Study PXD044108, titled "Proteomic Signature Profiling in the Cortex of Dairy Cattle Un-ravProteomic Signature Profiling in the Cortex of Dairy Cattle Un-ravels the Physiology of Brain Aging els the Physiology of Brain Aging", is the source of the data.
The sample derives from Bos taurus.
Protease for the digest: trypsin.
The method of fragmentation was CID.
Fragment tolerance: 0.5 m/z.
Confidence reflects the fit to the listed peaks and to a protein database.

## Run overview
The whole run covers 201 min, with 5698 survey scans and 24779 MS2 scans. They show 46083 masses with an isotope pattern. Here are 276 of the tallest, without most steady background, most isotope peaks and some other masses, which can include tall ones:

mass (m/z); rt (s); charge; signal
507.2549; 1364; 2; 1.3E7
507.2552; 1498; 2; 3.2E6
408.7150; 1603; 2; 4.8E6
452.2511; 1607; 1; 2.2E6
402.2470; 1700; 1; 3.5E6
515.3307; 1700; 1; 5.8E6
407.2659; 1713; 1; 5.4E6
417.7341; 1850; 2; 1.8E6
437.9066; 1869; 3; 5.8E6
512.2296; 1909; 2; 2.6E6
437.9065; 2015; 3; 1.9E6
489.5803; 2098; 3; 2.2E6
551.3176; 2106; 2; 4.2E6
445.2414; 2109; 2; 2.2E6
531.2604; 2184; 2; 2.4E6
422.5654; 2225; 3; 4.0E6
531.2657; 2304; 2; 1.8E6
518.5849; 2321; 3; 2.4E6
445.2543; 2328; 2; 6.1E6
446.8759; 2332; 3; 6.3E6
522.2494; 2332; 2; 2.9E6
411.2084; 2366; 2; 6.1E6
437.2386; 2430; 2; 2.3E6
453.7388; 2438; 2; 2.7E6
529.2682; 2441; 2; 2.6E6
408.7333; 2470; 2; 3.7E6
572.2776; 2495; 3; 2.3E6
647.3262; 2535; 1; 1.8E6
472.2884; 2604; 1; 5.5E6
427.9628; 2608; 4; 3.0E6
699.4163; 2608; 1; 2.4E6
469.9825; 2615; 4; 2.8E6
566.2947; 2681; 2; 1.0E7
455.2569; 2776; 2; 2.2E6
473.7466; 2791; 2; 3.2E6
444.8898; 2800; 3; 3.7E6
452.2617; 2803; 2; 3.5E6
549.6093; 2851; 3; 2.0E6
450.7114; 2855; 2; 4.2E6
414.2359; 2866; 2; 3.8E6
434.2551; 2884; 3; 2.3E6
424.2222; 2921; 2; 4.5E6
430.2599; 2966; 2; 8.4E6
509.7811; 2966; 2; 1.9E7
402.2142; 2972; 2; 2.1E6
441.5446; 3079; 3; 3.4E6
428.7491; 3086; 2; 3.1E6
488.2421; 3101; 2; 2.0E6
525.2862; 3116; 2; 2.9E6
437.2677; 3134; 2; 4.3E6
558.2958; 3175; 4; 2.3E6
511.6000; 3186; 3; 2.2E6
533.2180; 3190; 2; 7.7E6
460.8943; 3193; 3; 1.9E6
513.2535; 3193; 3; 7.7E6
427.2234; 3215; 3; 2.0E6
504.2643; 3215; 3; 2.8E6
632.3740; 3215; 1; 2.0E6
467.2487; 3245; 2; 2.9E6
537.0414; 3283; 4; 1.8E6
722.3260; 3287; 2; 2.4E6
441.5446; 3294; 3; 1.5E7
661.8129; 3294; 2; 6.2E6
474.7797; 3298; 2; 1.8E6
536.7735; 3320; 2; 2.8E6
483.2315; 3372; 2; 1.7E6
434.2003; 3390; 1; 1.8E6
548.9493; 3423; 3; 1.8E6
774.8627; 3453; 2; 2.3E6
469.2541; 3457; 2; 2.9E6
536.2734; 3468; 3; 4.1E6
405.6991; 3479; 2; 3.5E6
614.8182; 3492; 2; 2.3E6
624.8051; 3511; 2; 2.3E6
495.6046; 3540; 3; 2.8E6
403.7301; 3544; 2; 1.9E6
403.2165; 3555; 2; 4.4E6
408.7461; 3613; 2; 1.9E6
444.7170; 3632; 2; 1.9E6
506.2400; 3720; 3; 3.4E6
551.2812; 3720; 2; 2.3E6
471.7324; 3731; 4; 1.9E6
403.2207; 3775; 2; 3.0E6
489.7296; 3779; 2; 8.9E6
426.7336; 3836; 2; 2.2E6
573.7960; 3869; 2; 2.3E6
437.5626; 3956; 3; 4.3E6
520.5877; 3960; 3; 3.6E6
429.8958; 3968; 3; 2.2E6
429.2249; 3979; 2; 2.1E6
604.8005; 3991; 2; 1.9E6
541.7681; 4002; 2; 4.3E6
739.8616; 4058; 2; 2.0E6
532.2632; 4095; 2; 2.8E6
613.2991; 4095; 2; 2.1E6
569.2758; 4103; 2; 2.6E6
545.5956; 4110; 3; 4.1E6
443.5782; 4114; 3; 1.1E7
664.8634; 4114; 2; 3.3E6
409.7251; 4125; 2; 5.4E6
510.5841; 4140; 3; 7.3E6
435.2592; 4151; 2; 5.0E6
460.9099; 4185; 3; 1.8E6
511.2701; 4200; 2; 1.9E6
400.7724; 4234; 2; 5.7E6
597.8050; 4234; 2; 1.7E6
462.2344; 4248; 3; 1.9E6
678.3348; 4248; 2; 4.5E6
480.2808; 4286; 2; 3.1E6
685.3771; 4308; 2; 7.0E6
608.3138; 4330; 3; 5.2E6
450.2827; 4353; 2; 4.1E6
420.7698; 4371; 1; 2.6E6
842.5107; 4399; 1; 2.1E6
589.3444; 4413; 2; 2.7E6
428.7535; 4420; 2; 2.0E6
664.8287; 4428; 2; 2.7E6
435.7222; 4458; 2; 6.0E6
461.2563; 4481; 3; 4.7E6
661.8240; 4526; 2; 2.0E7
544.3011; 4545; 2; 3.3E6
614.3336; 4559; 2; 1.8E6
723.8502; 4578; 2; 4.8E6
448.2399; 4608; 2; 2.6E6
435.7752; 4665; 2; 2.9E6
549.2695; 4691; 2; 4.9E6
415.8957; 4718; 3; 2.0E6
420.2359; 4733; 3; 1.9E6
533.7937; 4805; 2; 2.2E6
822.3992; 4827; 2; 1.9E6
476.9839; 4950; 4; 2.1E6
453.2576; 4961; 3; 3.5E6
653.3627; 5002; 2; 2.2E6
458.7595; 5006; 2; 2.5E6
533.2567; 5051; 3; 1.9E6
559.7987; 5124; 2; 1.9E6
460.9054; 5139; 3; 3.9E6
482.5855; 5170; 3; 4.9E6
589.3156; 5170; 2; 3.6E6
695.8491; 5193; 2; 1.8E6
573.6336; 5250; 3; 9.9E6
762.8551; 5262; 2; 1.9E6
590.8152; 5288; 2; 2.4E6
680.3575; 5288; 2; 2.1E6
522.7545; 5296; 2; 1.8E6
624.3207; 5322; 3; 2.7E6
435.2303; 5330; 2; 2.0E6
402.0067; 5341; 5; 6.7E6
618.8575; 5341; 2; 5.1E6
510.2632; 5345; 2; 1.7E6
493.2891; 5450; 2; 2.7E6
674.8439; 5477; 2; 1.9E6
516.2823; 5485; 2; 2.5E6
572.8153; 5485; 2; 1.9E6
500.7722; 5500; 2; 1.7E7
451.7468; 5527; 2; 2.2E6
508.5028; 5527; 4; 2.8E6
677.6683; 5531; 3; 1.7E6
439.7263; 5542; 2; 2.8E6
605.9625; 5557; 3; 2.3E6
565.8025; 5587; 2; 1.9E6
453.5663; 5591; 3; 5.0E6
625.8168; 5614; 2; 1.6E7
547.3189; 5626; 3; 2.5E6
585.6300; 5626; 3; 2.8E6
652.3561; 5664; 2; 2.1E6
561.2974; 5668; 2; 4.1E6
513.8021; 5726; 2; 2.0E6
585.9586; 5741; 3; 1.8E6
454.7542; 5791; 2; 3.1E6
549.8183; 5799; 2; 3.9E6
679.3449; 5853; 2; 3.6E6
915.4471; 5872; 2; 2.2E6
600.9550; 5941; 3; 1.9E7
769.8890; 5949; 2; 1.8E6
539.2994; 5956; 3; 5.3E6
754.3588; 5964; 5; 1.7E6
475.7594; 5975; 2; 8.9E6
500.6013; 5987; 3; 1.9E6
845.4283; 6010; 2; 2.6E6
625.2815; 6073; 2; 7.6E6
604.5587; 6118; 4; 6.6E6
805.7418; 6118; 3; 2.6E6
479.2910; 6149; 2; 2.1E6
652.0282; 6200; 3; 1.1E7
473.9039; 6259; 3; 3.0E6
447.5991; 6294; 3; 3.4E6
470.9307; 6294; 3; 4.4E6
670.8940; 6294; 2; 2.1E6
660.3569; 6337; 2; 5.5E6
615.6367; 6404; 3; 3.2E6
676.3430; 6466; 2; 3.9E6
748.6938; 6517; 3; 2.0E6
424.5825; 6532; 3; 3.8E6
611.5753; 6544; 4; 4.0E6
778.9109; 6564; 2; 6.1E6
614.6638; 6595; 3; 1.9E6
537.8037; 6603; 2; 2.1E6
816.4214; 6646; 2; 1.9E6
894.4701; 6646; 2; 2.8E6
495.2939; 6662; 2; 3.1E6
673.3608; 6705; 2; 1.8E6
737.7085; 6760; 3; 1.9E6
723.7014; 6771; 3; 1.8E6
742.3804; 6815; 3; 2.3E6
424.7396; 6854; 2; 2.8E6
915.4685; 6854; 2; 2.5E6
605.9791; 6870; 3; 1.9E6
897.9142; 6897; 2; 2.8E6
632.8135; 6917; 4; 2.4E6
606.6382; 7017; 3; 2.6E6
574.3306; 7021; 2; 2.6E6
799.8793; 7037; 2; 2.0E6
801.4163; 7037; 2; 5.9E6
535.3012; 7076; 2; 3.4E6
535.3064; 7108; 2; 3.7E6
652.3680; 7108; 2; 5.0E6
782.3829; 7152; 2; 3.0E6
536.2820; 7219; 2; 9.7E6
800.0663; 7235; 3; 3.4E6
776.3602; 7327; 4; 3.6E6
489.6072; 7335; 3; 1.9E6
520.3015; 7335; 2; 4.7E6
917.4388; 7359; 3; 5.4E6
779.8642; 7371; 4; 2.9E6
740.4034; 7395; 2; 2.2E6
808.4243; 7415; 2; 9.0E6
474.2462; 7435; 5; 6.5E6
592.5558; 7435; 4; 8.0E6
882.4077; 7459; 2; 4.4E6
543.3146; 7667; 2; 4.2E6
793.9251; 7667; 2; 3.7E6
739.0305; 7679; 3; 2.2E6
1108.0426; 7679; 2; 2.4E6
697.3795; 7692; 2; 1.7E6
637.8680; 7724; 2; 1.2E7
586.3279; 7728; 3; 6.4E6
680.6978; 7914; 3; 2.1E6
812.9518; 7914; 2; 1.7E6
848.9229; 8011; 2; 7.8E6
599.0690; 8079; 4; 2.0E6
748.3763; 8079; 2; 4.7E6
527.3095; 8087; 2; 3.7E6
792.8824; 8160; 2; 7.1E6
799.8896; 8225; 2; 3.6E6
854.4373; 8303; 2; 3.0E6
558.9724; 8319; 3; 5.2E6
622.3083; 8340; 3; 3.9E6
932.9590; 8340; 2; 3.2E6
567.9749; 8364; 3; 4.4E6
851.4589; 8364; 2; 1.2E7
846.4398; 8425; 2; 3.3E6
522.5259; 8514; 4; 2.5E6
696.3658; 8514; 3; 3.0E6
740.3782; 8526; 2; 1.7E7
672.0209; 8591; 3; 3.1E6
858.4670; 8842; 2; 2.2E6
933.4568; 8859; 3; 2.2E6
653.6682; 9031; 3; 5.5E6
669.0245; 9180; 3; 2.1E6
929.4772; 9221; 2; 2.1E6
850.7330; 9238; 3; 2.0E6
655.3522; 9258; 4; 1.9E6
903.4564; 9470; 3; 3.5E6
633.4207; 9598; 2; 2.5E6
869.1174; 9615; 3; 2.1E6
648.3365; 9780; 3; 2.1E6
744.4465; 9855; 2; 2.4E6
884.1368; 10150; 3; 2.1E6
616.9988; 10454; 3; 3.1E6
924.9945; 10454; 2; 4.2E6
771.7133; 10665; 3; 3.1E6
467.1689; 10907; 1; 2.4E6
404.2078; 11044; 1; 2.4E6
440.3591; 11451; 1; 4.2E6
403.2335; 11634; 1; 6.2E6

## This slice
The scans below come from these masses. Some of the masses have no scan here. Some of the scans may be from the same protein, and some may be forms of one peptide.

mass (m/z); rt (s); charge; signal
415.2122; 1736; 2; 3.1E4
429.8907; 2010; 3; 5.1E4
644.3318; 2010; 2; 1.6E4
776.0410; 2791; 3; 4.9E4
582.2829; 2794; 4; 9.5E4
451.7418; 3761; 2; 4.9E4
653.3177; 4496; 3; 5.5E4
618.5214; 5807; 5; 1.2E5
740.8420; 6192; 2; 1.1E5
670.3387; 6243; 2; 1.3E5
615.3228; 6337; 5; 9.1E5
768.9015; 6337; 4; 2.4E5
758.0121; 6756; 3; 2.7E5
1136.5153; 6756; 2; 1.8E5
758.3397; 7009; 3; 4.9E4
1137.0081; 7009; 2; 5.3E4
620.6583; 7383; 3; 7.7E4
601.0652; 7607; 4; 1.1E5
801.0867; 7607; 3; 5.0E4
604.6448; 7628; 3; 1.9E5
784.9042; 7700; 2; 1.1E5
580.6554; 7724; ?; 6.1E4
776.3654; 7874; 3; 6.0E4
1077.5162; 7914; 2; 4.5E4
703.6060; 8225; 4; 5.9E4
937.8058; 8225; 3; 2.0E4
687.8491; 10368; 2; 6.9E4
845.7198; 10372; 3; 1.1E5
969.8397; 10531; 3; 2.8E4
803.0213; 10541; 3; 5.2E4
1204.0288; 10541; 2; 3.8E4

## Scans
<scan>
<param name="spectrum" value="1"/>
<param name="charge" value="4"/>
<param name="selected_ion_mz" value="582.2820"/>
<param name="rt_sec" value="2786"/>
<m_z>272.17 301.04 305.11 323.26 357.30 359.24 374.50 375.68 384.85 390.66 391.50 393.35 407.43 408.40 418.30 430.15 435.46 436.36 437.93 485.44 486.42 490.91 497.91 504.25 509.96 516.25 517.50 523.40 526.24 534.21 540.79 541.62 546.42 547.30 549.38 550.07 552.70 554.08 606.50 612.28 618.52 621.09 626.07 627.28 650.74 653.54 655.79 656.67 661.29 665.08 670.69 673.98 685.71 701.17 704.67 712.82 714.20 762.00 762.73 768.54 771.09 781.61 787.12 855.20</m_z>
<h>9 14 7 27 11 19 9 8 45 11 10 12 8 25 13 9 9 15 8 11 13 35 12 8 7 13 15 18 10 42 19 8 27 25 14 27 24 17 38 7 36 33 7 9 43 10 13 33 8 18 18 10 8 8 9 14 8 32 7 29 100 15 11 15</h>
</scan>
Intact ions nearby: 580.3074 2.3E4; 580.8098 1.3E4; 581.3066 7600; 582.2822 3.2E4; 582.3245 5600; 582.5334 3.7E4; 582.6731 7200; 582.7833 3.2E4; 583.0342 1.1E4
Peak assignments: 272.17 [y2 +PR], 359.24 [y3 +S], 517.50 [y5 +SA], 618.52 [y6 +T], 673.98 [y15^2], 781.61 [b7], 490.91 [b9^2 +AQ], 606.50 [b12^2 +SGS], 670.69 [b14^2 +GA], 714.20 [b15^2 +S], 771.09 [b16^2 +N], 855.20 [b18^2 +PA], 768.54 [y8-H2O], 626.07 [b13-H2O^2], 762.00 [b16-H2O^2]
Interpretation: KEHASIDAQSGSGASNPATSASPR, probability 0.99
From: NAD-dependent protein deacetylase sirtuin-2 (SIRT2, F6QK60)

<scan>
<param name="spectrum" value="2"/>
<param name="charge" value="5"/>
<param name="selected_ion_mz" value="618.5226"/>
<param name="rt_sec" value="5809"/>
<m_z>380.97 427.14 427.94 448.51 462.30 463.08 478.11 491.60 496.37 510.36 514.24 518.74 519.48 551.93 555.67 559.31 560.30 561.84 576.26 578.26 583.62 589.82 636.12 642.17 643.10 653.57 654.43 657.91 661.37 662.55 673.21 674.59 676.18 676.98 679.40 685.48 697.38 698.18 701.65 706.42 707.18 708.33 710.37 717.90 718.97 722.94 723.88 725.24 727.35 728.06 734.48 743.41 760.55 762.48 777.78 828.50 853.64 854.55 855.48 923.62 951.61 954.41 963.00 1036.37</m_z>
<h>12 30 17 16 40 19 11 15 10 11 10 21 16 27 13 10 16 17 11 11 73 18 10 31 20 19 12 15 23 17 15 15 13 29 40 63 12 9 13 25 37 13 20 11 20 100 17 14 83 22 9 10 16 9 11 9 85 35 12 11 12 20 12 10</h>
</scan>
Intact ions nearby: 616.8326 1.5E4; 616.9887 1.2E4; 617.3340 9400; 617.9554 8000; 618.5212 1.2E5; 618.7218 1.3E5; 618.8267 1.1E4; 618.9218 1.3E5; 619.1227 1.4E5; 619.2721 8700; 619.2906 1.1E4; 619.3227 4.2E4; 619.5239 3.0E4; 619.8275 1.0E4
Peak assignments: 853.64 [y8], 954.41 [y9 +T], 642.17 [y18^3], 685.48 [y19^3 +E], 722.94 [y20^3 +L], 661.37 [b6], 760.55 [b7 +V], 380.97 [b7^2], 923.62 [b8 +Y], 462.30 [b8^2], 583.62 [b10^2 +LE], 718.97 [b13^2 +GTL], 679.40 [b18^3 or y19-H2O^3], 854.55 [y8 iso1]
Interpretation: ALSDHHVYLEGTLLKPNM(ox)VTPGHAC(cam)AIK, probability 0.99
From: Fructose-bisphosphate aldolase (ALDOC, A0A3S5ZPB0)

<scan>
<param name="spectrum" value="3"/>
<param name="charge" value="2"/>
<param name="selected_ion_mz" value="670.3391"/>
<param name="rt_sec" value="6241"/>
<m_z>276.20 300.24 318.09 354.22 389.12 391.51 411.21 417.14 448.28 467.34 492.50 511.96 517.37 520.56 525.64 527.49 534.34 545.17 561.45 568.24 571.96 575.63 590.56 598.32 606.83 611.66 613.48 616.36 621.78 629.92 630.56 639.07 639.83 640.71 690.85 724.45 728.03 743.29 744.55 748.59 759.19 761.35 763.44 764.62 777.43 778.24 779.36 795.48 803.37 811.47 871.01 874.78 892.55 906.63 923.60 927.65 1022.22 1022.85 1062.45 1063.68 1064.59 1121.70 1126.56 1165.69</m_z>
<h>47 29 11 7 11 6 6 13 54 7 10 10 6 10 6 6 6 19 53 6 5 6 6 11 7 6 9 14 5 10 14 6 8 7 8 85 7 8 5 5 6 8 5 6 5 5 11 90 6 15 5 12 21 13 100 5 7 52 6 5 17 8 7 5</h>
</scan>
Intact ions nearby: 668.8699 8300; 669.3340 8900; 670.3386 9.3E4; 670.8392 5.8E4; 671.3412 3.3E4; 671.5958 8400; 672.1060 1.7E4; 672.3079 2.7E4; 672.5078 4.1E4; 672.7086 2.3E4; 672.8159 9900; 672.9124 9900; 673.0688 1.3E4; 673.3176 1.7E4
Peak assignments: 276.20 [y2 +TR], 448.28 [y4 +GD], 561.45 [y5 +I], 724.45 [y6 +Y], 795.48 [y7 +A], 923.60 [y8 +Q], 1022.85 [y9 +V], 511.96 [y9^2], 1121.70 [y10 +V], 318.09 [b3 +MSV], 417.14 [b4 +V], 545.17 [b5 +Q], 616.36 [b6 +A], 779.36 [b7 +Y], 892.55 [b8 +I], 1064.59 [b10 +GD], 1165.69 [b11 +T], 777.43 [y7-H2O], 906.63 [y8-NH3], 300.24 [b3-H2O], 527.49 [b5-H2O], 598.32 [b6-H2O], 761.35 [b7-H2O], 517.37 [a5], 389.12 [a4 or y7-H2O^2]
Interpretation: MSVVQAYIGDTR, probability 0.99
From: Plasma membrane calcium-transporting ATPase 4 (ATP2B4, D3K0R6)

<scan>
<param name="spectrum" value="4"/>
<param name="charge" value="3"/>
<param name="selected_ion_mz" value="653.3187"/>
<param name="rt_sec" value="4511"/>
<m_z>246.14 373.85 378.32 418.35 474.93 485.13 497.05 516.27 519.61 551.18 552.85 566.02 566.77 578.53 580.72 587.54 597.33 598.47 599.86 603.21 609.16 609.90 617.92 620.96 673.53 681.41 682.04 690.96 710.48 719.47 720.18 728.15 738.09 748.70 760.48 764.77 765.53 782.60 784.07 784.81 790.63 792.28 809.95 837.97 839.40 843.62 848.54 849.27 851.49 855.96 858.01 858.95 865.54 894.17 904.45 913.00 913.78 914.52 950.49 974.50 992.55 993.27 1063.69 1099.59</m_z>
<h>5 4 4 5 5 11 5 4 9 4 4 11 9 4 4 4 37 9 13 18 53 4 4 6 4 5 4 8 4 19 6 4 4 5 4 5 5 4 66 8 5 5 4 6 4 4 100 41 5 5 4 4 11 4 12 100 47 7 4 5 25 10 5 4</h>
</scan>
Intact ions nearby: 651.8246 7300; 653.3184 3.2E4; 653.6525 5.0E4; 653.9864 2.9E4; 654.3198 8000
Peak assignments: 992.55 [y8], 485.13 [b4], 865.54 [b8], 519.61 [b10^2 +TA], 719.47 [b13^2 +RED], 784.07 [b14^2 +E], 848.54 [b15^2 +E], 566.02 [b15^3], 913.00 [b16^2 +E], 609.16 [b16^3]
Interpretation: IQDKLPAVTAREDEEED, probability 0.99
From: A-type potassium channel modulatory protein DPP6 (DPP6, P42659)

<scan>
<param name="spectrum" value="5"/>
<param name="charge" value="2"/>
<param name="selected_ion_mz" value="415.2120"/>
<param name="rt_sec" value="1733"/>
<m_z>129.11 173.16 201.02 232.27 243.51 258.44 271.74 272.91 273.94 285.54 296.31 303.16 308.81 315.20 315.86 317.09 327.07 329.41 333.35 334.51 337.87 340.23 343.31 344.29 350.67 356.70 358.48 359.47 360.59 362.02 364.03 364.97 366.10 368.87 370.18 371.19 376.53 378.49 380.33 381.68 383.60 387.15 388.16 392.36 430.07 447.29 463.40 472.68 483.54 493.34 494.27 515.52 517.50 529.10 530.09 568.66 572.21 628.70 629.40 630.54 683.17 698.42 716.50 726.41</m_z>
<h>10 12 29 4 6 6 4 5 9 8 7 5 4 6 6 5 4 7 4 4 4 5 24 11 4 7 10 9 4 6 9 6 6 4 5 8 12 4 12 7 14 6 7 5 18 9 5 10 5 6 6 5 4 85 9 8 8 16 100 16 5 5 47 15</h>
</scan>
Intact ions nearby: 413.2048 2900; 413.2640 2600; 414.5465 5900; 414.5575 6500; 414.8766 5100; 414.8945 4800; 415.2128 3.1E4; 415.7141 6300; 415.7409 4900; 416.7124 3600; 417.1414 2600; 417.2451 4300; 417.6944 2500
Peak assignments: 232.27 [y2 +GR], 303.16 [y3 +A], 572.21 [y6 +GDP], 629.40 [y7 +G], 716.50 [y8 +S], 201.02 [b2 +IS], 430.07 [b5 +GGD], 173.16 [a2], 630.54 [y7 iso1]
Interpretation: ISGGDPAGR, probability 0.99
From: Cadherin-2 (CDH2, P19534)

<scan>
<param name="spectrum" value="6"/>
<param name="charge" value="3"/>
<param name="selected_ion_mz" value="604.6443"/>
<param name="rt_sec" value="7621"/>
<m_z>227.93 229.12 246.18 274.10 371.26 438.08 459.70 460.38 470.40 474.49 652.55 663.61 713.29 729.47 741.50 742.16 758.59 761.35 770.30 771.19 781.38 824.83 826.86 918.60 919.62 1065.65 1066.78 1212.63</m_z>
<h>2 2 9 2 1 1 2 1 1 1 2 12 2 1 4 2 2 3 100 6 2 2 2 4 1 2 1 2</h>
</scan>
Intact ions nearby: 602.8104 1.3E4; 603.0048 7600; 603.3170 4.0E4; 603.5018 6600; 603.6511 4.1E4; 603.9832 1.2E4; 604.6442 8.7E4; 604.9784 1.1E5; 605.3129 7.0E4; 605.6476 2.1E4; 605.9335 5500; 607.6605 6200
Peak assignments: 652.55 [y5], 918.60 [y7 +HE], 1065.65 [y8 +F], 1212.63 [y9 +F], 663.61 [y10^2 +I], 713.29 [y11^2 +V], 741.50 [y12^2 +G], 770.30 [y13^2 +G], 826.86 [y14^2 +I], 274.10 [b2 +C(cam)I], 246.18 [a2], 919.62 [y7 iso1], 1066.78 [y8 iso1]
Interpretation: C(cam)IGGVIFFHETLYQK, probability 0.99
From: Fructose-bisphosphate aldolase (ALDOC, A0A3S5ZPB0)

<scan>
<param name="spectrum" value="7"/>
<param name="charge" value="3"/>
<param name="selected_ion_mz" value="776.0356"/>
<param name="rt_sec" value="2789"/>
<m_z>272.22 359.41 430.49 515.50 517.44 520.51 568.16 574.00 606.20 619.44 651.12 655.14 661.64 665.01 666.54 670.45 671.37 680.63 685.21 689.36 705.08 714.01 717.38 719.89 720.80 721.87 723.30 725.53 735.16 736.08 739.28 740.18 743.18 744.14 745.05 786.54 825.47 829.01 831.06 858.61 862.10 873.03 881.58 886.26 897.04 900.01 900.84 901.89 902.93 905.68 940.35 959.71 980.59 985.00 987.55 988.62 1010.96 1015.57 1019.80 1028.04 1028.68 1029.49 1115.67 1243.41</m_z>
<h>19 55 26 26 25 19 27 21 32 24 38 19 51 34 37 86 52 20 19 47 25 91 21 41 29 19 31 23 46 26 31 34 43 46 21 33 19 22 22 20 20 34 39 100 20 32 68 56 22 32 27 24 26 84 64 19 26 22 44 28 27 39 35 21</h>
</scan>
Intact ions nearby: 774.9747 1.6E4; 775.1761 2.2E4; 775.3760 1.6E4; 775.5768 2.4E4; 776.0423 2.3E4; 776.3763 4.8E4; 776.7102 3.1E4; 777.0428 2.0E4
Same neutral mass as scan 1, in a different charge state and at about the same time. The peaks in common include scan 1's b12^2, b14^2, b15^2, y2, y3 and y5.
Peak assignments: 272.22 [y2 +PR], 359.41 [y3 +S], 430.49 [y4 +A], 517.44 [y5 +S], 689.36 [y7 +AT], 786.54 [y8 +P], 987.55 [y10 +SN], 1115.67 [y12 +GA], 831.06 [y18^2], 666.54 [b6], 980.59 [b9 +DAQ], 606.20 [b12^2 +SGS], 670.45 [b14^2 +GA], 714.01 [b15^2 +S], 905.68 [b19^2], 1028.04 [b22^2 +SAS], 705.08 [b15-H2O^2], 988.62 [y10 iso1]
Interpretation: KEHASIDAQSGSGASNPATSASPR, probability 0.90
From: NAD-dependent protein deacetylase sirtuin-2 (SIRT2, F6QK60)

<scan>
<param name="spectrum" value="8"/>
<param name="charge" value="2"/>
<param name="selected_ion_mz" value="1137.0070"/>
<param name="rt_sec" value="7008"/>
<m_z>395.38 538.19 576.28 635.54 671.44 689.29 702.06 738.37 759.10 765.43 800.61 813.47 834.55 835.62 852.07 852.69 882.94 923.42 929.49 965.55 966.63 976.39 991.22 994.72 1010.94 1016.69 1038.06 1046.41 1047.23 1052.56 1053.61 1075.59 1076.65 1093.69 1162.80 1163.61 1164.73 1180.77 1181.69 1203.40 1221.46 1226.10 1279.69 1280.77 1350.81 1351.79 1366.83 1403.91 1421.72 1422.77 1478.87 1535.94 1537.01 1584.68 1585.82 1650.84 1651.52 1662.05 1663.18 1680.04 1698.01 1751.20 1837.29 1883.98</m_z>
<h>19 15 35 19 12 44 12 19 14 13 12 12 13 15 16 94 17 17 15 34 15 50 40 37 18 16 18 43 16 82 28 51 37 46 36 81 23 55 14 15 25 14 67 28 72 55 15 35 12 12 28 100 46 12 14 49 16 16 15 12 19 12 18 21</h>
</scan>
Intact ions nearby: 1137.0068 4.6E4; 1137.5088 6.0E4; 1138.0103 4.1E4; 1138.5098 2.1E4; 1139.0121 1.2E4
Peak assignments: 576.28 [y5], 689.29 [y6 +I], 965.55 [y8 +LY], 1052.56 [y9 +S], 1180.77 [y10 +Q], 1279.69 [y11 +V], 1350.81 [y12 +A], 1478.87 [y14 +GA], 1535.94 [y15 +G], 1650.84 [y16 +D], 991.22 [y20^2], 738.37 [b7], 923.42 [b10 +GGA], 994.72 [b11 +A], 1093.69 [b12 +V], 1221.46 [b13 +Q], 1584.68 [b16 +SLY], 1698.01 [b17 +I], 1883.98 [b19 +AN(deam)], 671.44 [y6-H2O], 1075.59 [b12-H2O], 834.55 [y7-H2O or b9-H2O], 852.69 [y7 or b9], 1421.72 [b15 or y13], 966.63 [y8 iso1], 1053.61 [y9 iso1], 1076.65 [b12-H2O iso1], 1181.69 [y10 iso1], 1280.77 [y11 iso1], 1351.79 [y12 iso1], 1537.01 [y15 iso1], 1585.82 [b16 iso1]
Interpretation: YEGSGEDGGAAVQSLYIAN(deam)HAY, probability 0.95
From: Fructose-bisphosphate aldolase (ALDOC, A0A3S5ZPB0)

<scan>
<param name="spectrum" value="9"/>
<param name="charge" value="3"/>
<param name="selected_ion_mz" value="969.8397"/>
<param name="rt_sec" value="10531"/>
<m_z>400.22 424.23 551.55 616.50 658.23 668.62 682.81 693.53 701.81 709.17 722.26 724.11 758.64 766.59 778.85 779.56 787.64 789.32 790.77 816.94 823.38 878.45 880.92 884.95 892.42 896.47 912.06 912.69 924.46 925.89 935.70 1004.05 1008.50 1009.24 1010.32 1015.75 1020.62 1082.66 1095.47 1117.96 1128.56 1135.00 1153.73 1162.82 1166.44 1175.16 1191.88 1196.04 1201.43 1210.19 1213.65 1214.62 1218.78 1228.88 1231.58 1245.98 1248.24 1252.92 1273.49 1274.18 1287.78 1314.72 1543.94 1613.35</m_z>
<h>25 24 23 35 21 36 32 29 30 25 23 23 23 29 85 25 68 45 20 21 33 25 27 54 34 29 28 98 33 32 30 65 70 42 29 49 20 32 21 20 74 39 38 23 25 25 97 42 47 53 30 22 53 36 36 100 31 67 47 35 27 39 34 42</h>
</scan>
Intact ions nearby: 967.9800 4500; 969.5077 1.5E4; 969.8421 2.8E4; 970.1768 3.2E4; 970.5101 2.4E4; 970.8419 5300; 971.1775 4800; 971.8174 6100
Peak assignments: 787.64 [y8], 1015.75 [y10 +DI], 1314.72 [b12], 658.23 [b12^2], 823.38 [b15^2 +MLS], 880.92 [b16^2 +D], 1004.05 [b18^2 +MD], 1117.96 [b20^2 +IN], 400.22 [y4-H2O]
Interpretation: AVFDANNKDILLMLSDMDINAIAGTLK selected as M+1, probability 0.35 / AVFDANNKDILLMLSDMDIN(deam)AIAGTLK, probability 0.15
A deamidated peptide is hard to tell from a heavier isotope of the unmodified one.
From: Active breakpoint cluster region-related protein (ABR, A6QNS3), if the peptide is right

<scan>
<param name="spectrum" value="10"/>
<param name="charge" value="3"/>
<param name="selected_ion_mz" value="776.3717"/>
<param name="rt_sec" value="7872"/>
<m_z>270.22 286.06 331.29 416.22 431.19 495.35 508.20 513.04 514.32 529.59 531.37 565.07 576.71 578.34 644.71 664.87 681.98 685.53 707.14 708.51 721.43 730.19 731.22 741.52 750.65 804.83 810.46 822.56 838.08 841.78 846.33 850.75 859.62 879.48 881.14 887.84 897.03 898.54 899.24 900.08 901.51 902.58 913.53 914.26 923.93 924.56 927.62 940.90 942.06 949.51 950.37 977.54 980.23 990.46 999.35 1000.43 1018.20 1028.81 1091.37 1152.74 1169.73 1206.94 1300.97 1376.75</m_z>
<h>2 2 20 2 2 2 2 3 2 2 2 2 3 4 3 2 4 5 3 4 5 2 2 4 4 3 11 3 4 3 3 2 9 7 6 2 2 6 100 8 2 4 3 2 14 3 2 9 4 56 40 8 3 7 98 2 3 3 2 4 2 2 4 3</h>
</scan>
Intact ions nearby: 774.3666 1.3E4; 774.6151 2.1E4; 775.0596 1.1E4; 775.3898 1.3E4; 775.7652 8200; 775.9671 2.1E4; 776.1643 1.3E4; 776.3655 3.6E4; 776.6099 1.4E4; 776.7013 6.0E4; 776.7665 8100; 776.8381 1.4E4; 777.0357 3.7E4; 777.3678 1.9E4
Peak assignments: 750.65 [y6], 1152.74 [y9 +C(cam)LE], 707.14 [y11^2 +FL], 850.75 [y14^2 +GDD], 899.24 [y15^2 +P], 949.51 [y16^2 +T], 999.35 [y17^2 +V], 331.29 [b3 +C(cam)GI], 531.37 [b5 +VT], 685.53 [b7 +PG], 940.90 [y16-H2O^2 or y16-NH3^2]
Interpretation: C(cam)GIVTPGDDFLC(cam)LEGKEFNR, probability 0.90
From: Plasma membrane calcium-transporting ATPase 4 (ATP2B4, D3K0R6)

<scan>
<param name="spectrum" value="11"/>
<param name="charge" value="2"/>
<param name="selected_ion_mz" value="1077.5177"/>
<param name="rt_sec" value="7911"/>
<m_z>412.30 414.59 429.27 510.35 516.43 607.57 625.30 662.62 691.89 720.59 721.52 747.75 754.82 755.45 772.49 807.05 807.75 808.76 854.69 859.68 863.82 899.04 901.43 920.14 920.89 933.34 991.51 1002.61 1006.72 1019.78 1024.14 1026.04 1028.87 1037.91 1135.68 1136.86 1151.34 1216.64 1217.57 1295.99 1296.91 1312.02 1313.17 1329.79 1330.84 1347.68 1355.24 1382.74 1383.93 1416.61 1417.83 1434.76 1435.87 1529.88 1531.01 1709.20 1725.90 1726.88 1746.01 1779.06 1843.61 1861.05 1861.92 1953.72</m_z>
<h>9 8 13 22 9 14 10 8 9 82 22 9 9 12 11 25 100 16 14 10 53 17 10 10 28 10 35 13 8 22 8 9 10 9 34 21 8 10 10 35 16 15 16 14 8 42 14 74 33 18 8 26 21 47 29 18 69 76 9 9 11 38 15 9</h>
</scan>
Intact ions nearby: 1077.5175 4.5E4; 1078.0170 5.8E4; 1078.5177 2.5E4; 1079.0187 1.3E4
Peak assignments: 510.35 [y4], 720.59 [y6 +PI], 807.75 [y7 +S], 1135.68 [y11], 1295.99 [y12 +C(cam)], 1382.74 [y13 +S], 691.89 [y13^2], 1529.88 [y14 +F], 1725.90 [y16 +PV], 863.82 [y16^2], 899.04 [y17^2 +A], 429.27 [b5], 625.30 [b7 +PV], 772.49 [b8 +F], 859.68 [b9 +S], 1019.78 [b10 +C(cam)], 1347.68 [b14], 1434.76 [b15 +S], 1746.01 [b18 +PIT], 1861.05 [b19 +D], 854.69 [y16-H2O^2], 1779.06 [y17-H2O], 412.30 [b5-NH3], 607.57 [b7-H2O], 755.45 [b8-NH3], 1002.61 [b10-NH3], 1216.64 [b13-H2O], 1217.57 [b13-NH3], 1329.79 [b14-H2O], 1416.61 [b15-H2O], 991.51 [y9 or y19^2], 721.52 [y6 iso1], 808.76 [y7 iso1], 1136.86 [y11 iso1], 1296.91 [y12 iso1], 1383.93 [y13 iso1], 1435.87 [b15 iso1], 1531.01 [y14 iso1], 1726.88 [y16 iso1], 1861.92 [b19 iso1]
Interpretation: GDGQAPVFSC(cam)GSALSPITDFK, probability 0.99
From: A-type potassium channel modulatory protein DPP6 (DPP6, P42659)

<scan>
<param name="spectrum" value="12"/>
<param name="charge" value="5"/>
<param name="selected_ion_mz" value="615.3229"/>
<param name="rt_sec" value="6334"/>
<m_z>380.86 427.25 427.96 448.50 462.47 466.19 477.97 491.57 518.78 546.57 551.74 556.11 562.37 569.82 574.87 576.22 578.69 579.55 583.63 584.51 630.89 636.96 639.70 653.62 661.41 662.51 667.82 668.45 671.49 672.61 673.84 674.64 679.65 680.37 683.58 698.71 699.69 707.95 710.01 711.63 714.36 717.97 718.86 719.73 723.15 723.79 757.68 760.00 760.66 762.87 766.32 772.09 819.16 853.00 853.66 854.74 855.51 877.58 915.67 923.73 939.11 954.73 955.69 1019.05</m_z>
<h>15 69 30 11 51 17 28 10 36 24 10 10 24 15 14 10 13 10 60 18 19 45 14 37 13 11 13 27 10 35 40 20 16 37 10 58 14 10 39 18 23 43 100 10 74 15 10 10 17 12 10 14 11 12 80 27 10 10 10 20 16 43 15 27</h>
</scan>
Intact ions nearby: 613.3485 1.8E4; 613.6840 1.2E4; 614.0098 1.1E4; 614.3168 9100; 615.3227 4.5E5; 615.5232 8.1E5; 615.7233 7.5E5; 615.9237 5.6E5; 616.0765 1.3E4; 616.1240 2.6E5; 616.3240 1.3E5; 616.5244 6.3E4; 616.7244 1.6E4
Relative to scan 2, this peptide measures about 16.00 Da lighter. The peaks in common include that scan's b6, b7, b7^2, b8, b8^2, b10^2 and y8. Shifted by that mass, divided by the ion's charge: that scan's y18^3 to 636.96.
Peak assignments: 491.57 [y4], 562.37 [y5 +A], 853.66 [y8 +PGH], 698.71 [y13^2], 762.87 [y14^2 +K], 819.16 [y15^2 +L], 636.96 [y18^3 +GTL], 661.41 [b6], 760.66 [b7 +V], 380.86 [b7^2], 923.73 [b8 +Y], 462.47 [b8^2], 583.63 [b10^2 +LE], 954.73 [y9 or y18^2], 854.74 [y8 iso1]
Interpretation: ALSDHHVYLEGTLLKPNMVTPGHAC(cam)AIK, probability 0.99
From: Fructose-bisphosphate aldolase (ALDOC, A0A3S5ZPB0)

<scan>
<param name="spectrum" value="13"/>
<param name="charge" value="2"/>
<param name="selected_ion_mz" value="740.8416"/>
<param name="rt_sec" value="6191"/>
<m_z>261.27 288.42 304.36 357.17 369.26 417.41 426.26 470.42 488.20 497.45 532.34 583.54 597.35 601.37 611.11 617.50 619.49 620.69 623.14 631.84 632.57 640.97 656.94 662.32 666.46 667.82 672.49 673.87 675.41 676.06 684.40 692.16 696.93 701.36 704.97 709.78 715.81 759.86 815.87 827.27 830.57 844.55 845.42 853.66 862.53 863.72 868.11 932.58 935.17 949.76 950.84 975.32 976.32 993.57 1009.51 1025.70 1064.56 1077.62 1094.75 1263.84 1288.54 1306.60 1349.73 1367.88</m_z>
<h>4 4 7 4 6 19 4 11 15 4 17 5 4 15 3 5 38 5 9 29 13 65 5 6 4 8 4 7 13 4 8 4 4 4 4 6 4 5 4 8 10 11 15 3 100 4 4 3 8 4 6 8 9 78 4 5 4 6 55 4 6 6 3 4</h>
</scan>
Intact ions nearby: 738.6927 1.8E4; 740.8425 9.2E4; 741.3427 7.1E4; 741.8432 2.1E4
Peak assignments: 304.36 [y2 +ER], 417.41 [y3 +L], 532.34 [y4 +D], 619.49 [y5 +S], 862.53 [y7 +EN], 993.57 [y8 +M], 497.45 [y8^2], 1094.75 [y9 +T], 640.97 [y10^2 +W], 1367.88 [y11 +S], 684.40 [y11^2], 1064.56 [b9], 1306.60 [b11 +LE], 1077.62 [y9-NH3], 631.84 [y10-H2O^2], 1349.73 [y11-H2O], 675.41 [y11-H2O^2], 369.26 [b3-H2O], 470.42 [b4-H2O], 932.58 [b8-NH3], 488.20 [b4 or y8-H2O^2], 601.37 [b5-H2O or y5-H2O], 844.55 [b7-H2O or y7-H2O], 845.42 [b7-NH3 or y7-NH3], 863.72 [y7 iso1]
Interpretation: ISWTMENSDLER, probability 0.99
From: Phytanoyl-CoA hydroxylase-interacting protein (PHYHIP, Q0VD34)

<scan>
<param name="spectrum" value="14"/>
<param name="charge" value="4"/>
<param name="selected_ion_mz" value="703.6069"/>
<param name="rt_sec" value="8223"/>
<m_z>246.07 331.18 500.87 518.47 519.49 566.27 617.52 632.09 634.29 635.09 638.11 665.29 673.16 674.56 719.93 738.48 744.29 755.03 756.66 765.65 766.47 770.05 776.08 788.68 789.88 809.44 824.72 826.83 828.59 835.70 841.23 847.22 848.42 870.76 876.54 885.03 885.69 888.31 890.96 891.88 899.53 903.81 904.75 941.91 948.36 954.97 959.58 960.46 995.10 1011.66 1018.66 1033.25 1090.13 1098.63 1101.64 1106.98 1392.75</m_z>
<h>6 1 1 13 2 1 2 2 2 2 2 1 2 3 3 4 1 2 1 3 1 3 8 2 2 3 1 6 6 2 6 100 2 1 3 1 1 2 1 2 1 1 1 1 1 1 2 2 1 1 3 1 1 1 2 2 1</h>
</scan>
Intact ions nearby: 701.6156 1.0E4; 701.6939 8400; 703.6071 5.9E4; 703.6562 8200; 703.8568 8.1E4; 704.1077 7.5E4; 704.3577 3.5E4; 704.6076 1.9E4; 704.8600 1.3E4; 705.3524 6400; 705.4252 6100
Peak assignments: 518.47 [y4], 617.52 [y5 +V], 674.56 [y6 +G], 1018.66 [y9 +DDN], 826.83 [y14^2], 959.58 [y16^2 +HE], 1106.98 [y18^2 +FF], 738.48 [y18^3], 765.65 [b20^3], 876.54 [b8-H2O], 776.08 [y13^2 or y19^3], 847.22 [y22^3 or b22^3], 519.49 [y4 iso1]
Interpretation: C(cam)IGGVIFFHETLYQKDDNGVPFVR, probability 0.99
From: Fructose-bisphosphate aldolase (ALDOC, A0A3S5ZPB0)

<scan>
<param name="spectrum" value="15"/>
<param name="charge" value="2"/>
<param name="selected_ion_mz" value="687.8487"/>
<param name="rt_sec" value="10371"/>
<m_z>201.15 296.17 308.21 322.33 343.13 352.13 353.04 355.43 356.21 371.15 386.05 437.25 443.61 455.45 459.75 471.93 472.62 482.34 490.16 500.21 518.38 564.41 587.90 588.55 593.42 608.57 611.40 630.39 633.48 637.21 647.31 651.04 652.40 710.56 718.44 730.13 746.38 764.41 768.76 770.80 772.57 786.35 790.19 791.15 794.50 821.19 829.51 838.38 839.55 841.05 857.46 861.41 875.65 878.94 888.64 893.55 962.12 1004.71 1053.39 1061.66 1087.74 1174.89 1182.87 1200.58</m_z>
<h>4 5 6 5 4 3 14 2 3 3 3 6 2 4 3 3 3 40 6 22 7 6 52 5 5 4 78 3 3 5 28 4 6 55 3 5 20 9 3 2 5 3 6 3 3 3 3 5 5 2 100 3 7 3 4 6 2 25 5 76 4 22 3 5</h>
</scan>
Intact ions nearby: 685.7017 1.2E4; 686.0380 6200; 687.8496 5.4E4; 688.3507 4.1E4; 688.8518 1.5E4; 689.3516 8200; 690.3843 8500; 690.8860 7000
Peak assignments: 322.33 [y2 +FR], 482.34 [y3 +C(cam)], 611.40 [y4 +E], 710.56 [y5 +V], 857.46 [y6 +F], 1004.71 [y7 +F], 1061.66 [y8 +G], 1174.89 [y9 +L], 587.90 [y9^2], 201.15 [b2 +SI], 518.38 [b5 +LGF], 764.41 [b7 +FV], 893.55 [b8 +E], 1200.58 [b10 +C(cam)F], 593.42 [y4-H2O], 839.55 [y6-H2O], 296.17 [b3-H2O], 500.21 [b5-H2O], 647.31 [b6-H2O], 746.38 [b7-H2O], 875.65 [b8-H2O]
Interpretation: SILGFFVEC(cam)FR, probability 0.99
From: A-type potassium channel modulatory protein DPP6 (DPP6, P42659)

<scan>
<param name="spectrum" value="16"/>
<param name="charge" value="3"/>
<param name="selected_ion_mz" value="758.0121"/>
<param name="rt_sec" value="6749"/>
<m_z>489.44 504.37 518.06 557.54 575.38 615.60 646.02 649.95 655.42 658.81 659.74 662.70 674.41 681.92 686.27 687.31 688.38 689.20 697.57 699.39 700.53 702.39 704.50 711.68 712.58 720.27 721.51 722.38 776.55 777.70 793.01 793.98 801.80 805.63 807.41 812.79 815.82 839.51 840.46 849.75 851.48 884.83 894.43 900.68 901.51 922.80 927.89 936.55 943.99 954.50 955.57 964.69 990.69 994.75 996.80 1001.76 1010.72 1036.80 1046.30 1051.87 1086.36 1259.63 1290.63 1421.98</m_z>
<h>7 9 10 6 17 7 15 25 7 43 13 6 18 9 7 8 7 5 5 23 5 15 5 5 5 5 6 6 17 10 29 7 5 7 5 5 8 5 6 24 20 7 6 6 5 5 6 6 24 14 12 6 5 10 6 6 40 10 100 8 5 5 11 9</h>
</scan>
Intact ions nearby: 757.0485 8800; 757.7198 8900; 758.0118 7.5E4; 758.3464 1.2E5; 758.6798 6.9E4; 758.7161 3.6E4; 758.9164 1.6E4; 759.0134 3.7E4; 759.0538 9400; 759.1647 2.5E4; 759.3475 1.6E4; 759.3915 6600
Peak assignments: 504.37 [y4], 575.38 [y5 +A], 851.48 [y7 +YI], 964.69 [y8 +L], 990.69 [y20^2], 994.75 [b11], 1421.98 [b15], 793.01 [b16^2 +Y], 849.75 [b17^2 +I], 1010.72 [b20^2 +ANH], 1046.30 [b21^2 +A], 720.27 [b7-H2O], 1290.63 [b14-H2O], 646.02 [b14-H2O^2]
Interpretation: YEGSGEDGGAAVQSLYIANHAY, probability 0.90
From: Fructose-bisphosphate aldolase (ALDOC, A0A3S5ZPB0)

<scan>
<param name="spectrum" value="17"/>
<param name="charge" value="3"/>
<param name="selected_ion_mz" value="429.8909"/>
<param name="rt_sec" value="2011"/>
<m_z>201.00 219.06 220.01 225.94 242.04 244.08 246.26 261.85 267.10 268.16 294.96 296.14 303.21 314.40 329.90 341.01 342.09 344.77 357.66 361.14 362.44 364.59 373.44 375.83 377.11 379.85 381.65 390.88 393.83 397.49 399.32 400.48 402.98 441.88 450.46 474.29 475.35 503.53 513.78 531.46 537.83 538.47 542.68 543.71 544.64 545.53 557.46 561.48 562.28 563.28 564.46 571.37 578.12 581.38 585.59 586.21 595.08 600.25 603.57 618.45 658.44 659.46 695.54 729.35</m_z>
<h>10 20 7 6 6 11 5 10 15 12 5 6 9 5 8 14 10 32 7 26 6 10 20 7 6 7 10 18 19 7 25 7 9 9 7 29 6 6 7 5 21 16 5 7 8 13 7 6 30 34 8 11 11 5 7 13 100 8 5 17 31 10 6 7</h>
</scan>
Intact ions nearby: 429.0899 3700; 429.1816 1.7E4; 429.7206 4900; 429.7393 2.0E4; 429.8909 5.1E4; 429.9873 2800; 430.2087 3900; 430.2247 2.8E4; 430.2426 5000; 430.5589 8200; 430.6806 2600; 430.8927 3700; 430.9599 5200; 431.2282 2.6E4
Peak assignments: 361.14 [y3 +VDK], 474.29 [y4 +I], 537.83 [y9^2], 595.08 [y10^2 +N], 513.78 [b9^2], 244.08 [y2-H2O], 571.37 [b10^2 or b5], 475.35 [y4 iso1]
Interpretation: VNKDNNEIVDK, probability 0.99
From: Active breakpoint cluster region-related protein (ABR, A6QNS3)

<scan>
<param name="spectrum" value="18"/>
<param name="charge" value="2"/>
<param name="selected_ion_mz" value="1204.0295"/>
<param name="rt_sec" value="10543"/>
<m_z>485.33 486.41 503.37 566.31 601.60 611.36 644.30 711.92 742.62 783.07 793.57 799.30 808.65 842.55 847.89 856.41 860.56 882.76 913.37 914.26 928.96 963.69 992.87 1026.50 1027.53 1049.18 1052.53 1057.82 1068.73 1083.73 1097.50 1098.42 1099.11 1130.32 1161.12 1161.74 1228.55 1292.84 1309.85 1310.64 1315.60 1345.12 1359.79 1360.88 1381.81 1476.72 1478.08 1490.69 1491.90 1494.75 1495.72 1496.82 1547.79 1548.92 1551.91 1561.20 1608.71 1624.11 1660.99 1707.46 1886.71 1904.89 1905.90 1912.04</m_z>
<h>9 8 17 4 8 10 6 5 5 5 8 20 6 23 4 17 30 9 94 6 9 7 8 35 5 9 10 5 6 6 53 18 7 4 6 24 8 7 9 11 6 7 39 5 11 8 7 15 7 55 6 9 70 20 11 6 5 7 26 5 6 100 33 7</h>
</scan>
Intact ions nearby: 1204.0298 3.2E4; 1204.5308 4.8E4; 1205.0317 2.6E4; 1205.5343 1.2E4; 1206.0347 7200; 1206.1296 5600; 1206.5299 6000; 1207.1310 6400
Peak assignments: 611.36 [y5], 742.62 [y6 +M], 799.30 [y7 +G], 856.41 [y8 +G], 913.37 [y9 +G], 1026.50 [y10 +L], 1097.50 [y11 +A], 1228.55 [y12 +M], 1359.79 [y13 +M], 1490.69 [y14 +M], 1547.79 [y15 +G], 1660.99 [y16 +L], 1904.89 [y18 +PF], 503.37 [b5], 860.56 [b8 +PFL], 1310.64 [b12], 1381.81 [b13 +A], 1494.75 [b14 +L], 1551.91 [b15 +G], 1608.71 [b16 +G], 1912.04 [b19 +GMD], 485.33 [b5-H2O], 842.55 [b8-H2O], 1161.74 [b11-H2O], 1476.72 [b14-H2O], 914.26 [y9 iso1], 1027.53 [y10 iso1], 1098.42 [y11 iso1], 1360.88 [y13 iso1], 1495.72 [b14 iso1], 1548.92 [y15 iso1], 1905.90 [y18 iso1]
Interpretation: TGQTDPFLGMMMALGGGMDFDSK, probability 0.99
From: NAD-dependent protein deacetylase sirtuin-2 (SIRT2, F6QK60)

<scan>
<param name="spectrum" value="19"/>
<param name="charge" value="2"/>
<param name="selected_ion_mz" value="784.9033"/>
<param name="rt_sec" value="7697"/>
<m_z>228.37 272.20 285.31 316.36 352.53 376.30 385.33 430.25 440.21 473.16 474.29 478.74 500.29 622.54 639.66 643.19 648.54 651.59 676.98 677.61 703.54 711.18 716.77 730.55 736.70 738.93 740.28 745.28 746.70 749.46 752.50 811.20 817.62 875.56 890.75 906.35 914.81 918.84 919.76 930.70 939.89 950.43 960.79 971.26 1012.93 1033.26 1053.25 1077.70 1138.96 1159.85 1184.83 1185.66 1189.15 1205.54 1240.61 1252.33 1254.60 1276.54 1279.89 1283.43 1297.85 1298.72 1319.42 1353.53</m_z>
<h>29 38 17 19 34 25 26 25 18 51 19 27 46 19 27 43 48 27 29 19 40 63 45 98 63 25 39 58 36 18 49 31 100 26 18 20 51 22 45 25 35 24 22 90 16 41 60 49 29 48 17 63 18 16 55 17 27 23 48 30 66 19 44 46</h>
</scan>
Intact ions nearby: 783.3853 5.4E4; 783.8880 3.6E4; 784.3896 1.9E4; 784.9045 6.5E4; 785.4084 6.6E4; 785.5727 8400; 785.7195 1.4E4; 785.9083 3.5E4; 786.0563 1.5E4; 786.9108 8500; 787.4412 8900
Peak assignments: 272.20 [y2 +PR], 385.33 [y3 +L], 500.29 [y4 +D], 730.55 [y6 +TE], 817.62 [y7 +S], 930.70 [y8 +L], 1077.70 [y9 +F], 1240.61 [y10 +Y], 1353.53 [y11 +I], 677.61 [y11^2], 639.66 [b5], 752.50 [b6 +L], 1184.83 [b10], 1297.85 [b11 +L], 622.54 [b5-NH3], 1298.72 [b11 iso1]
Interpretation: SQIYFLSTEDLPR, probability 0.99
From: A-type potassium channel modulatory protein DPP6 (DPP6, P42659)

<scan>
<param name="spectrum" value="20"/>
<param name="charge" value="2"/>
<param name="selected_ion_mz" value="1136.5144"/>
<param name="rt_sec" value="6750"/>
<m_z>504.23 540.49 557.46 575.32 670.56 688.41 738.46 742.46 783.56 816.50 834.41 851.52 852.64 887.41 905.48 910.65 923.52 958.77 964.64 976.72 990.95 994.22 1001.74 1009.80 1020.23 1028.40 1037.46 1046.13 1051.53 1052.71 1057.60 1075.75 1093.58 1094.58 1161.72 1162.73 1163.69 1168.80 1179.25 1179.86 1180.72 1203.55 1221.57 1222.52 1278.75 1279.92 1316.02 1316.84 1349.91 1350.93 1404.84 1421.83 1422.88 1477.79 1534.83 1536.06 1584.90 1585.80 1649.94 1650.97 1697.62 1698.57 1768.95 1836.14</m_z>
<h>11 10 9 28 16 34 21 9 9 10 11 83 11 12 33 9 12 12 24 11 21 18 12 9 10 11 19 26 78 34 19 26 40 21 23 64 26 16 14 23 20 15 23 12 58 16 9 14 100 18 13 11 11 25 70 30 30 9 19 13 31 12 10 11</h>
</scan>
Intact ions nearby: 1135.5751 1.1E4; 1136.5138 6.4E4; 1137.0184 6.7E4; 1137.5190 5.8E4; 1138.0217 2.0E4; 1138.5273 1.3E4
Same neutral mass as scan 16, at another charge and at about the same time. Recurring here: scan 16's b15, y4, y5, y7 and y8.
Peak assignments: 504.23 [y4], 575.32 [y5 +A], 688.41 [y6 +I], 851.52 [y7 +Y], 964.64 [y8 +L], 1051.53 [y9 +S], 1278.75 [y11 +VQ], 1349.91 [y12 +A], 1477.79 [y14 +GA], 1534.83 [y15 +G], 1649.94 [y16 +D], 738.46 [b7], 923.52 [b10 +GGA], 1093.58 [b12 +AV], 1221.57 [b13 +Q], 1421.83 [b15 +SL], 1584.90 [b16 +Y], 1768.95 [b18 +IA], 1161.72 [y10-H2O], 834.41 [b9-H2O], 905.48 [b10-H2O], 1203.55 [b13-H2O], 1046.13 [b21^2 or y21-H2O^2], 852.64 [y7 iso1], 1052.71 [y9 iso1], 1094.58 [b12 iso1], 1222.52 [b13 iso1], 1279.92 [y11 iso1], 1350.93 [y12 iso1], 1422.88 [b15 iso1], 1585.80 [b16 iso1], 1650.97 [y16 iso1]
Interpretation: YEGSGEDGGAAVQSLYIANHAY, probability 0.99
From: Fructose-bisphosphate aldolase (ALDOC, A0A3S5ZPB0)

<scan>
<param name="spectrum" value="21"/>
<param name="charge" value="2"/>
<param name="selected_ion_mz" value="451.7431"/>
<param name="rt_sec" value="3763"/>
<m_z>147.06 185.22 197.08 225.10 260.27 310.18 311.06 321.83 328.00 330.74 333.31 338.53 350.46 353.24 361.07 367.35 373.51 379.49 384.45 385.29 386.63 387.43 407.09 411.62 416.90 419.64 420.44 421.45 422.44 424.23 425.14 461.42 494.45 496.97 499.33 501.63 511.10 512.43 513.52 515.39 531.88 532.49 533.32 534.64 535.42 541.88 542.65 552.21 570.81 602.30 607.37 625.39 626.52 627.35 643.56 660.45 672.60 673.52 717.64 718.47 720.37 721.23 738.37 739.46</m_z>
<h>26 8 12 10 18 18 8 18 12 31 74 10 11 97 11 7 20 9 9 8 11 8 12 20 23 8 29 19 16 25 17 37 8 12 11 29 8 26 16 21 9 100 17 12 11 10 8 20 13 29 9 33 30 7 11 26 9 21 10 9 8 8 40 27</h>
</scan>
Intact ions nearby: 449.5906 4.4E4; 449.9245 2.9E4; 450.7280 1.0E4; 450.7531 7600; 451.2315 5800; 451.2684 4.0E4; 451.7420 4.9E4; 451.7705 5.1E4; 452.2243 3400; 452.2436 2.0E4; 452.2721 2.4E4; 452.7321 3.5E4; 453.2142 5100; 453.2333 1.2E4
Peak assignments: 147.06 [y1 +K], 333.31 [y2 +W], 461.42 [y3 +Q], 532.49 [y4 +A], 660.45 [y5 +Q], 330.74 [y5^2], 225.10 [b2-H2O], 353.24 [b3-H2O], 424.23 [b4-H2O], 738.37 [b6-H2O], 533.32 [y4 iso1]
Interpretation: EIQAQWK, probability 0.99
From: glutamate carboxypeptidase II (FOLH1, F1MUP1)

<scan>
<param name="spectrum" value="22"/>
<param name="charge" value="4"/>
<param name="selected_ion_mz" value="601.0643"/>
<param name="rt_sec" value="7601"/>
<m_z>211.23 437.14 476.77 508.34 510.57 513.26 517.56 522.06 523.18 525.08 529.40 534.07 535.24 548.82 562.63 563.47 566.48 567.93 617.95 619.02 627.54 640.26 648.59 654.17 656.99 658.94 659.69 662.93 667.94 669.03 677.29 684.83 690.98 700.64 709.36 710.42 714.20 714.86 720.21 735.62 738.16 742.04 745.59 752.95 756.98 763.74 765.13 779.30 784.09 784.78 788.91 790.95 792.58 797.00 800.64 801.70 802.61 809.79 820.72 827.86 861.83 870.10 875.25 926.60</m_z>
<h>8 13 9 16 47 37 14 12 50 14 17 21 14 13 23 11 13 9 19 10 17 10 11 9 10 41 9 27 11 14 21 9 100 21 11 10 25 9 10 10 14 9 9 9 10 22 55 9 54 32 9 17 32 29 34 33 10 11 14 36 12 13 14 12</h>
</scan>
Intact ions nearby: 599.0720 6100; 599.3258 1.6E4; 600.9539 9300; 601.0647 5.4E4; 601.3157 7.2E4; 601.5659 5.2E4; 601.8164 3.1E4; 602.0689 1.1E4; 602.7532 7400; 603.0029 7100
Peak assignments: 534.07 [y5], 677.29 [y12^2], 690.98 [b6], 784.09 [b13^2], 827.86 [b14^2 +S]
Interpretation: FLSLTEEDLNKFESLTMGAKK, probability 0.90
From: Zinc finger CCHC-type containing 14 (ZCCHC14, E1BM00)

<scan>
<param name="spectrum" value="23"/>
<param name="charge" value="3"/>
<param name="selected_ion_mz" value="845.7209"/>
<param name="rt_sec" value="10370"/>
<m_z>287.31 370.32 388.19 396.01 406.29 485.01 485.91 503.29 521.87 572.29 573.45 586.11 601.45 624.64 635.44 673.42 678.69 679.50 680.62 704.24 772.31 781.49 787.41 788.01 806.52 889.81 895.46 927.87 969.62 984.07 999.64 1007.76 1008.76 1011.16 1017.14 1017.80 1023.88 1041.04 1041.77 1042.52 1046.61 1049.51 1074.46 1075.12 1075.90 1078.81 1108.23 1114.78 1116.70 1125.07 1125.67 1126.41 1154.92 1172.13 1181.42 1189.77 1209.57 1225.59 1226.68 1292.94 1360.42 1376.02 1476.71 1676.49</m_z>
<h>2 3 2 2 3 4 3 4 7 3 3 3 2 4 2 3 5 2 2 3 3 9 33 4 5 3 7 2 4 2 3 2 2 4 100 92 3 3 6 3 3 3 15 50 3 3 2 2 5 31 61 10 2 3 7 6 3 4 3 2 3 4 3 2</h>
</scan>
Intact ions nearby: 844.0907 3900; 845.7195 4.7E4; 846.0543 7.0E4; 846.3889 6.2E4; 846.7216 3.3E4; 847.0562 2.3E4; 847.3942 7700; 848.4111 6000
Compared with scan 18, the neutral mass is about 128.10 Da heavier. Shared peaks include scan 18's b5. Shifted by that mass: scan 18's y9 to 1041.77 (y10 here), y11 to 1225.59 (y12 here).
Peak assignments: 624.64 [y5], 1041.77 [y10], 1225.59 [y12 +AL], 1017.14 [y19^2], 1074.46 [y20^2 +D], 1125.07 [y21^2 +T], 287.31 [b3 +TGQ], 388.19 [b4 +T], 503.29 [b5 +D], 787.41 [y22-H2O^3], 1226.68 [y12 iso1]
Interpretation: TGQTDPFLGMMMALGGGMDFDSKK, probability 0.90
From: NAD-dependent protein deacetylase sirtuin-2 (SIRT2, F6QK60)

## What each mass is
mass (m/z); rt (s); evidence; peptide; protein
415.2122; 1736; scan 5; ISGGDPAGR; CDH2
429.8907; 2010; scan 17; VNKDNNEIVDK; ABR
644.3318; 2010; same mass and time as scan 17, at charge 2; VNKDNNEIVDK; ABR
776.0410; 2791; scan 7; KEHASIDAQSGSGASNPATSASPR; SIRT2
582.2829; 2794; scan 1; KEHASIDAQSGSGASNPATSASPR; SIRT2
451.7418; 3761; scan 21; EIQAQWK; FOLH1
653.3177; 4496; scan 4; IQDKLPAVTAREDEEED; DPP6
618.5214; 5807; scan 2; ALSDHHVYLEGTLLKPNM(ox)VTPGHAC(cam)AIK; ALDOC
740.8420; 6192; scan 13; ISWTMENSDLER; PHYHIP
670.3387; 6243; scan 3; MSVVQAYIGDTR; ATP2B4
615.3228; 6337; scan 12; ALSDHHVYLEGTLLKPNMVTPGHAC(cam)AIK; ALDOC
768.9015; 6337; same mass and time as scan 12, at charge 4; ALSDHHVYLEGTLLKPNMVTPGHAC(cam)AIK; ALDOC
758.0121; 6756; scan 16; YEGSGEDGGAAVQSLYIANHAY; ALDOC
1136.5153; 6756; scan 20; YEGSGEDGGAAVQSLYIANHAY; ALDOC
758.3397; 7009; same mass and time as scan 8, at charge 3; YEGSGEDGGAAVQSLYIAN(deam)HAY; ALDOC
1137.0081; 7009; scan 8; YEGSGEDGGAAVQSLYIAN(deam)HAY; ALDOC
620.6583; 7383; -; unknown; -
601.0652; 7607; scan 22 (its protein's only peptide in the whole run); FLSLTEEDLNKFESLTMGAKK; ZCCHC14 (rests on one peptide)
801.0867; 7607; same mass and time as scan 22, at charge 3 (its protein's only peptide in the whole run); FLSLTEEDLNKFESLTMGAKK; ZCCHC14 (rests on one peptide)
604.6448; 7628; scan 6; C(cam)IGGVIFFHETLYQK; ALDOC
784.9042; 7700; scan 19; SQIYFLSTEDLPR; DPP6
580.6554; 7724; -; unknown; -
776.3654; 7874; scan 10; C(cam)GIVTPGDDFLC(cam)LEGKEFNR; ATP2B4
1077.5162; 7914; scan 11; GDGQAPVFSC(cam)GSALSPITDFK; DPP6
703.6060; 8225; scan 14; C(cam)IGGVIFFHETLYQKDDNGVPFVR; ALDOC
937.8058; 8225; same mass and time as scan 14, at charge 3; C(cam)IGGVIFFHETLYQKDDNGVPFVR; ALDOC
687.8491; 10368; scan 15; SILGFFVEC(cam)FR; DPP6
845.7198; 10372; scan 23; TGQTDPFLGMMMALGGGMDFDSKK; SIRT2
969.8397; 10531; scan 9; AVFDANNKDILLMLSDMDINAIAGTLK selected as M+1 (only a guess); ABR, if the peptide is right
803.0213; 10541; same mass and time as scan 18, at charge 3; TGQTDPFLGMMMALGGGMDFDSK; SIRT2
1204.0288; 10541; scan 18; TGQTDPFLGMMMALGGGMDFDSK; SIRT2

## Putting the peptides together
- Scans 1, 7, 18 and 23: 3 peptides of NAD-dependent protein deacetylase sirtuin-2 (SIRT2, F6QK60). These scans cover residues 357-380 and 414-437 of its 457 residues.
- Scans 2, 6, 8, 12, 14, 16 and 20: 4 peptides of Fructose-bisphosphate aldolase (ALDOC, A0A3S5ZPB0). These scans cover residues 219-242, 362-389 and 489-510 of its 510 residues.
- Scans 3 and 10: 2 peptides of Plasma membrane calcium-transporting ATPase 4 (ATP2B4, D3K0R6). These scans cover residues 475-486 and 710-729 of its 1207 residues.
- Scans 4, 11, 15 and 19: 4 peptides of A-type potassium channel modulatory protein DPP6 (DPP6, P42659). These scans cover residues 496-508, 724-744 and 836-863 of its 863 residues.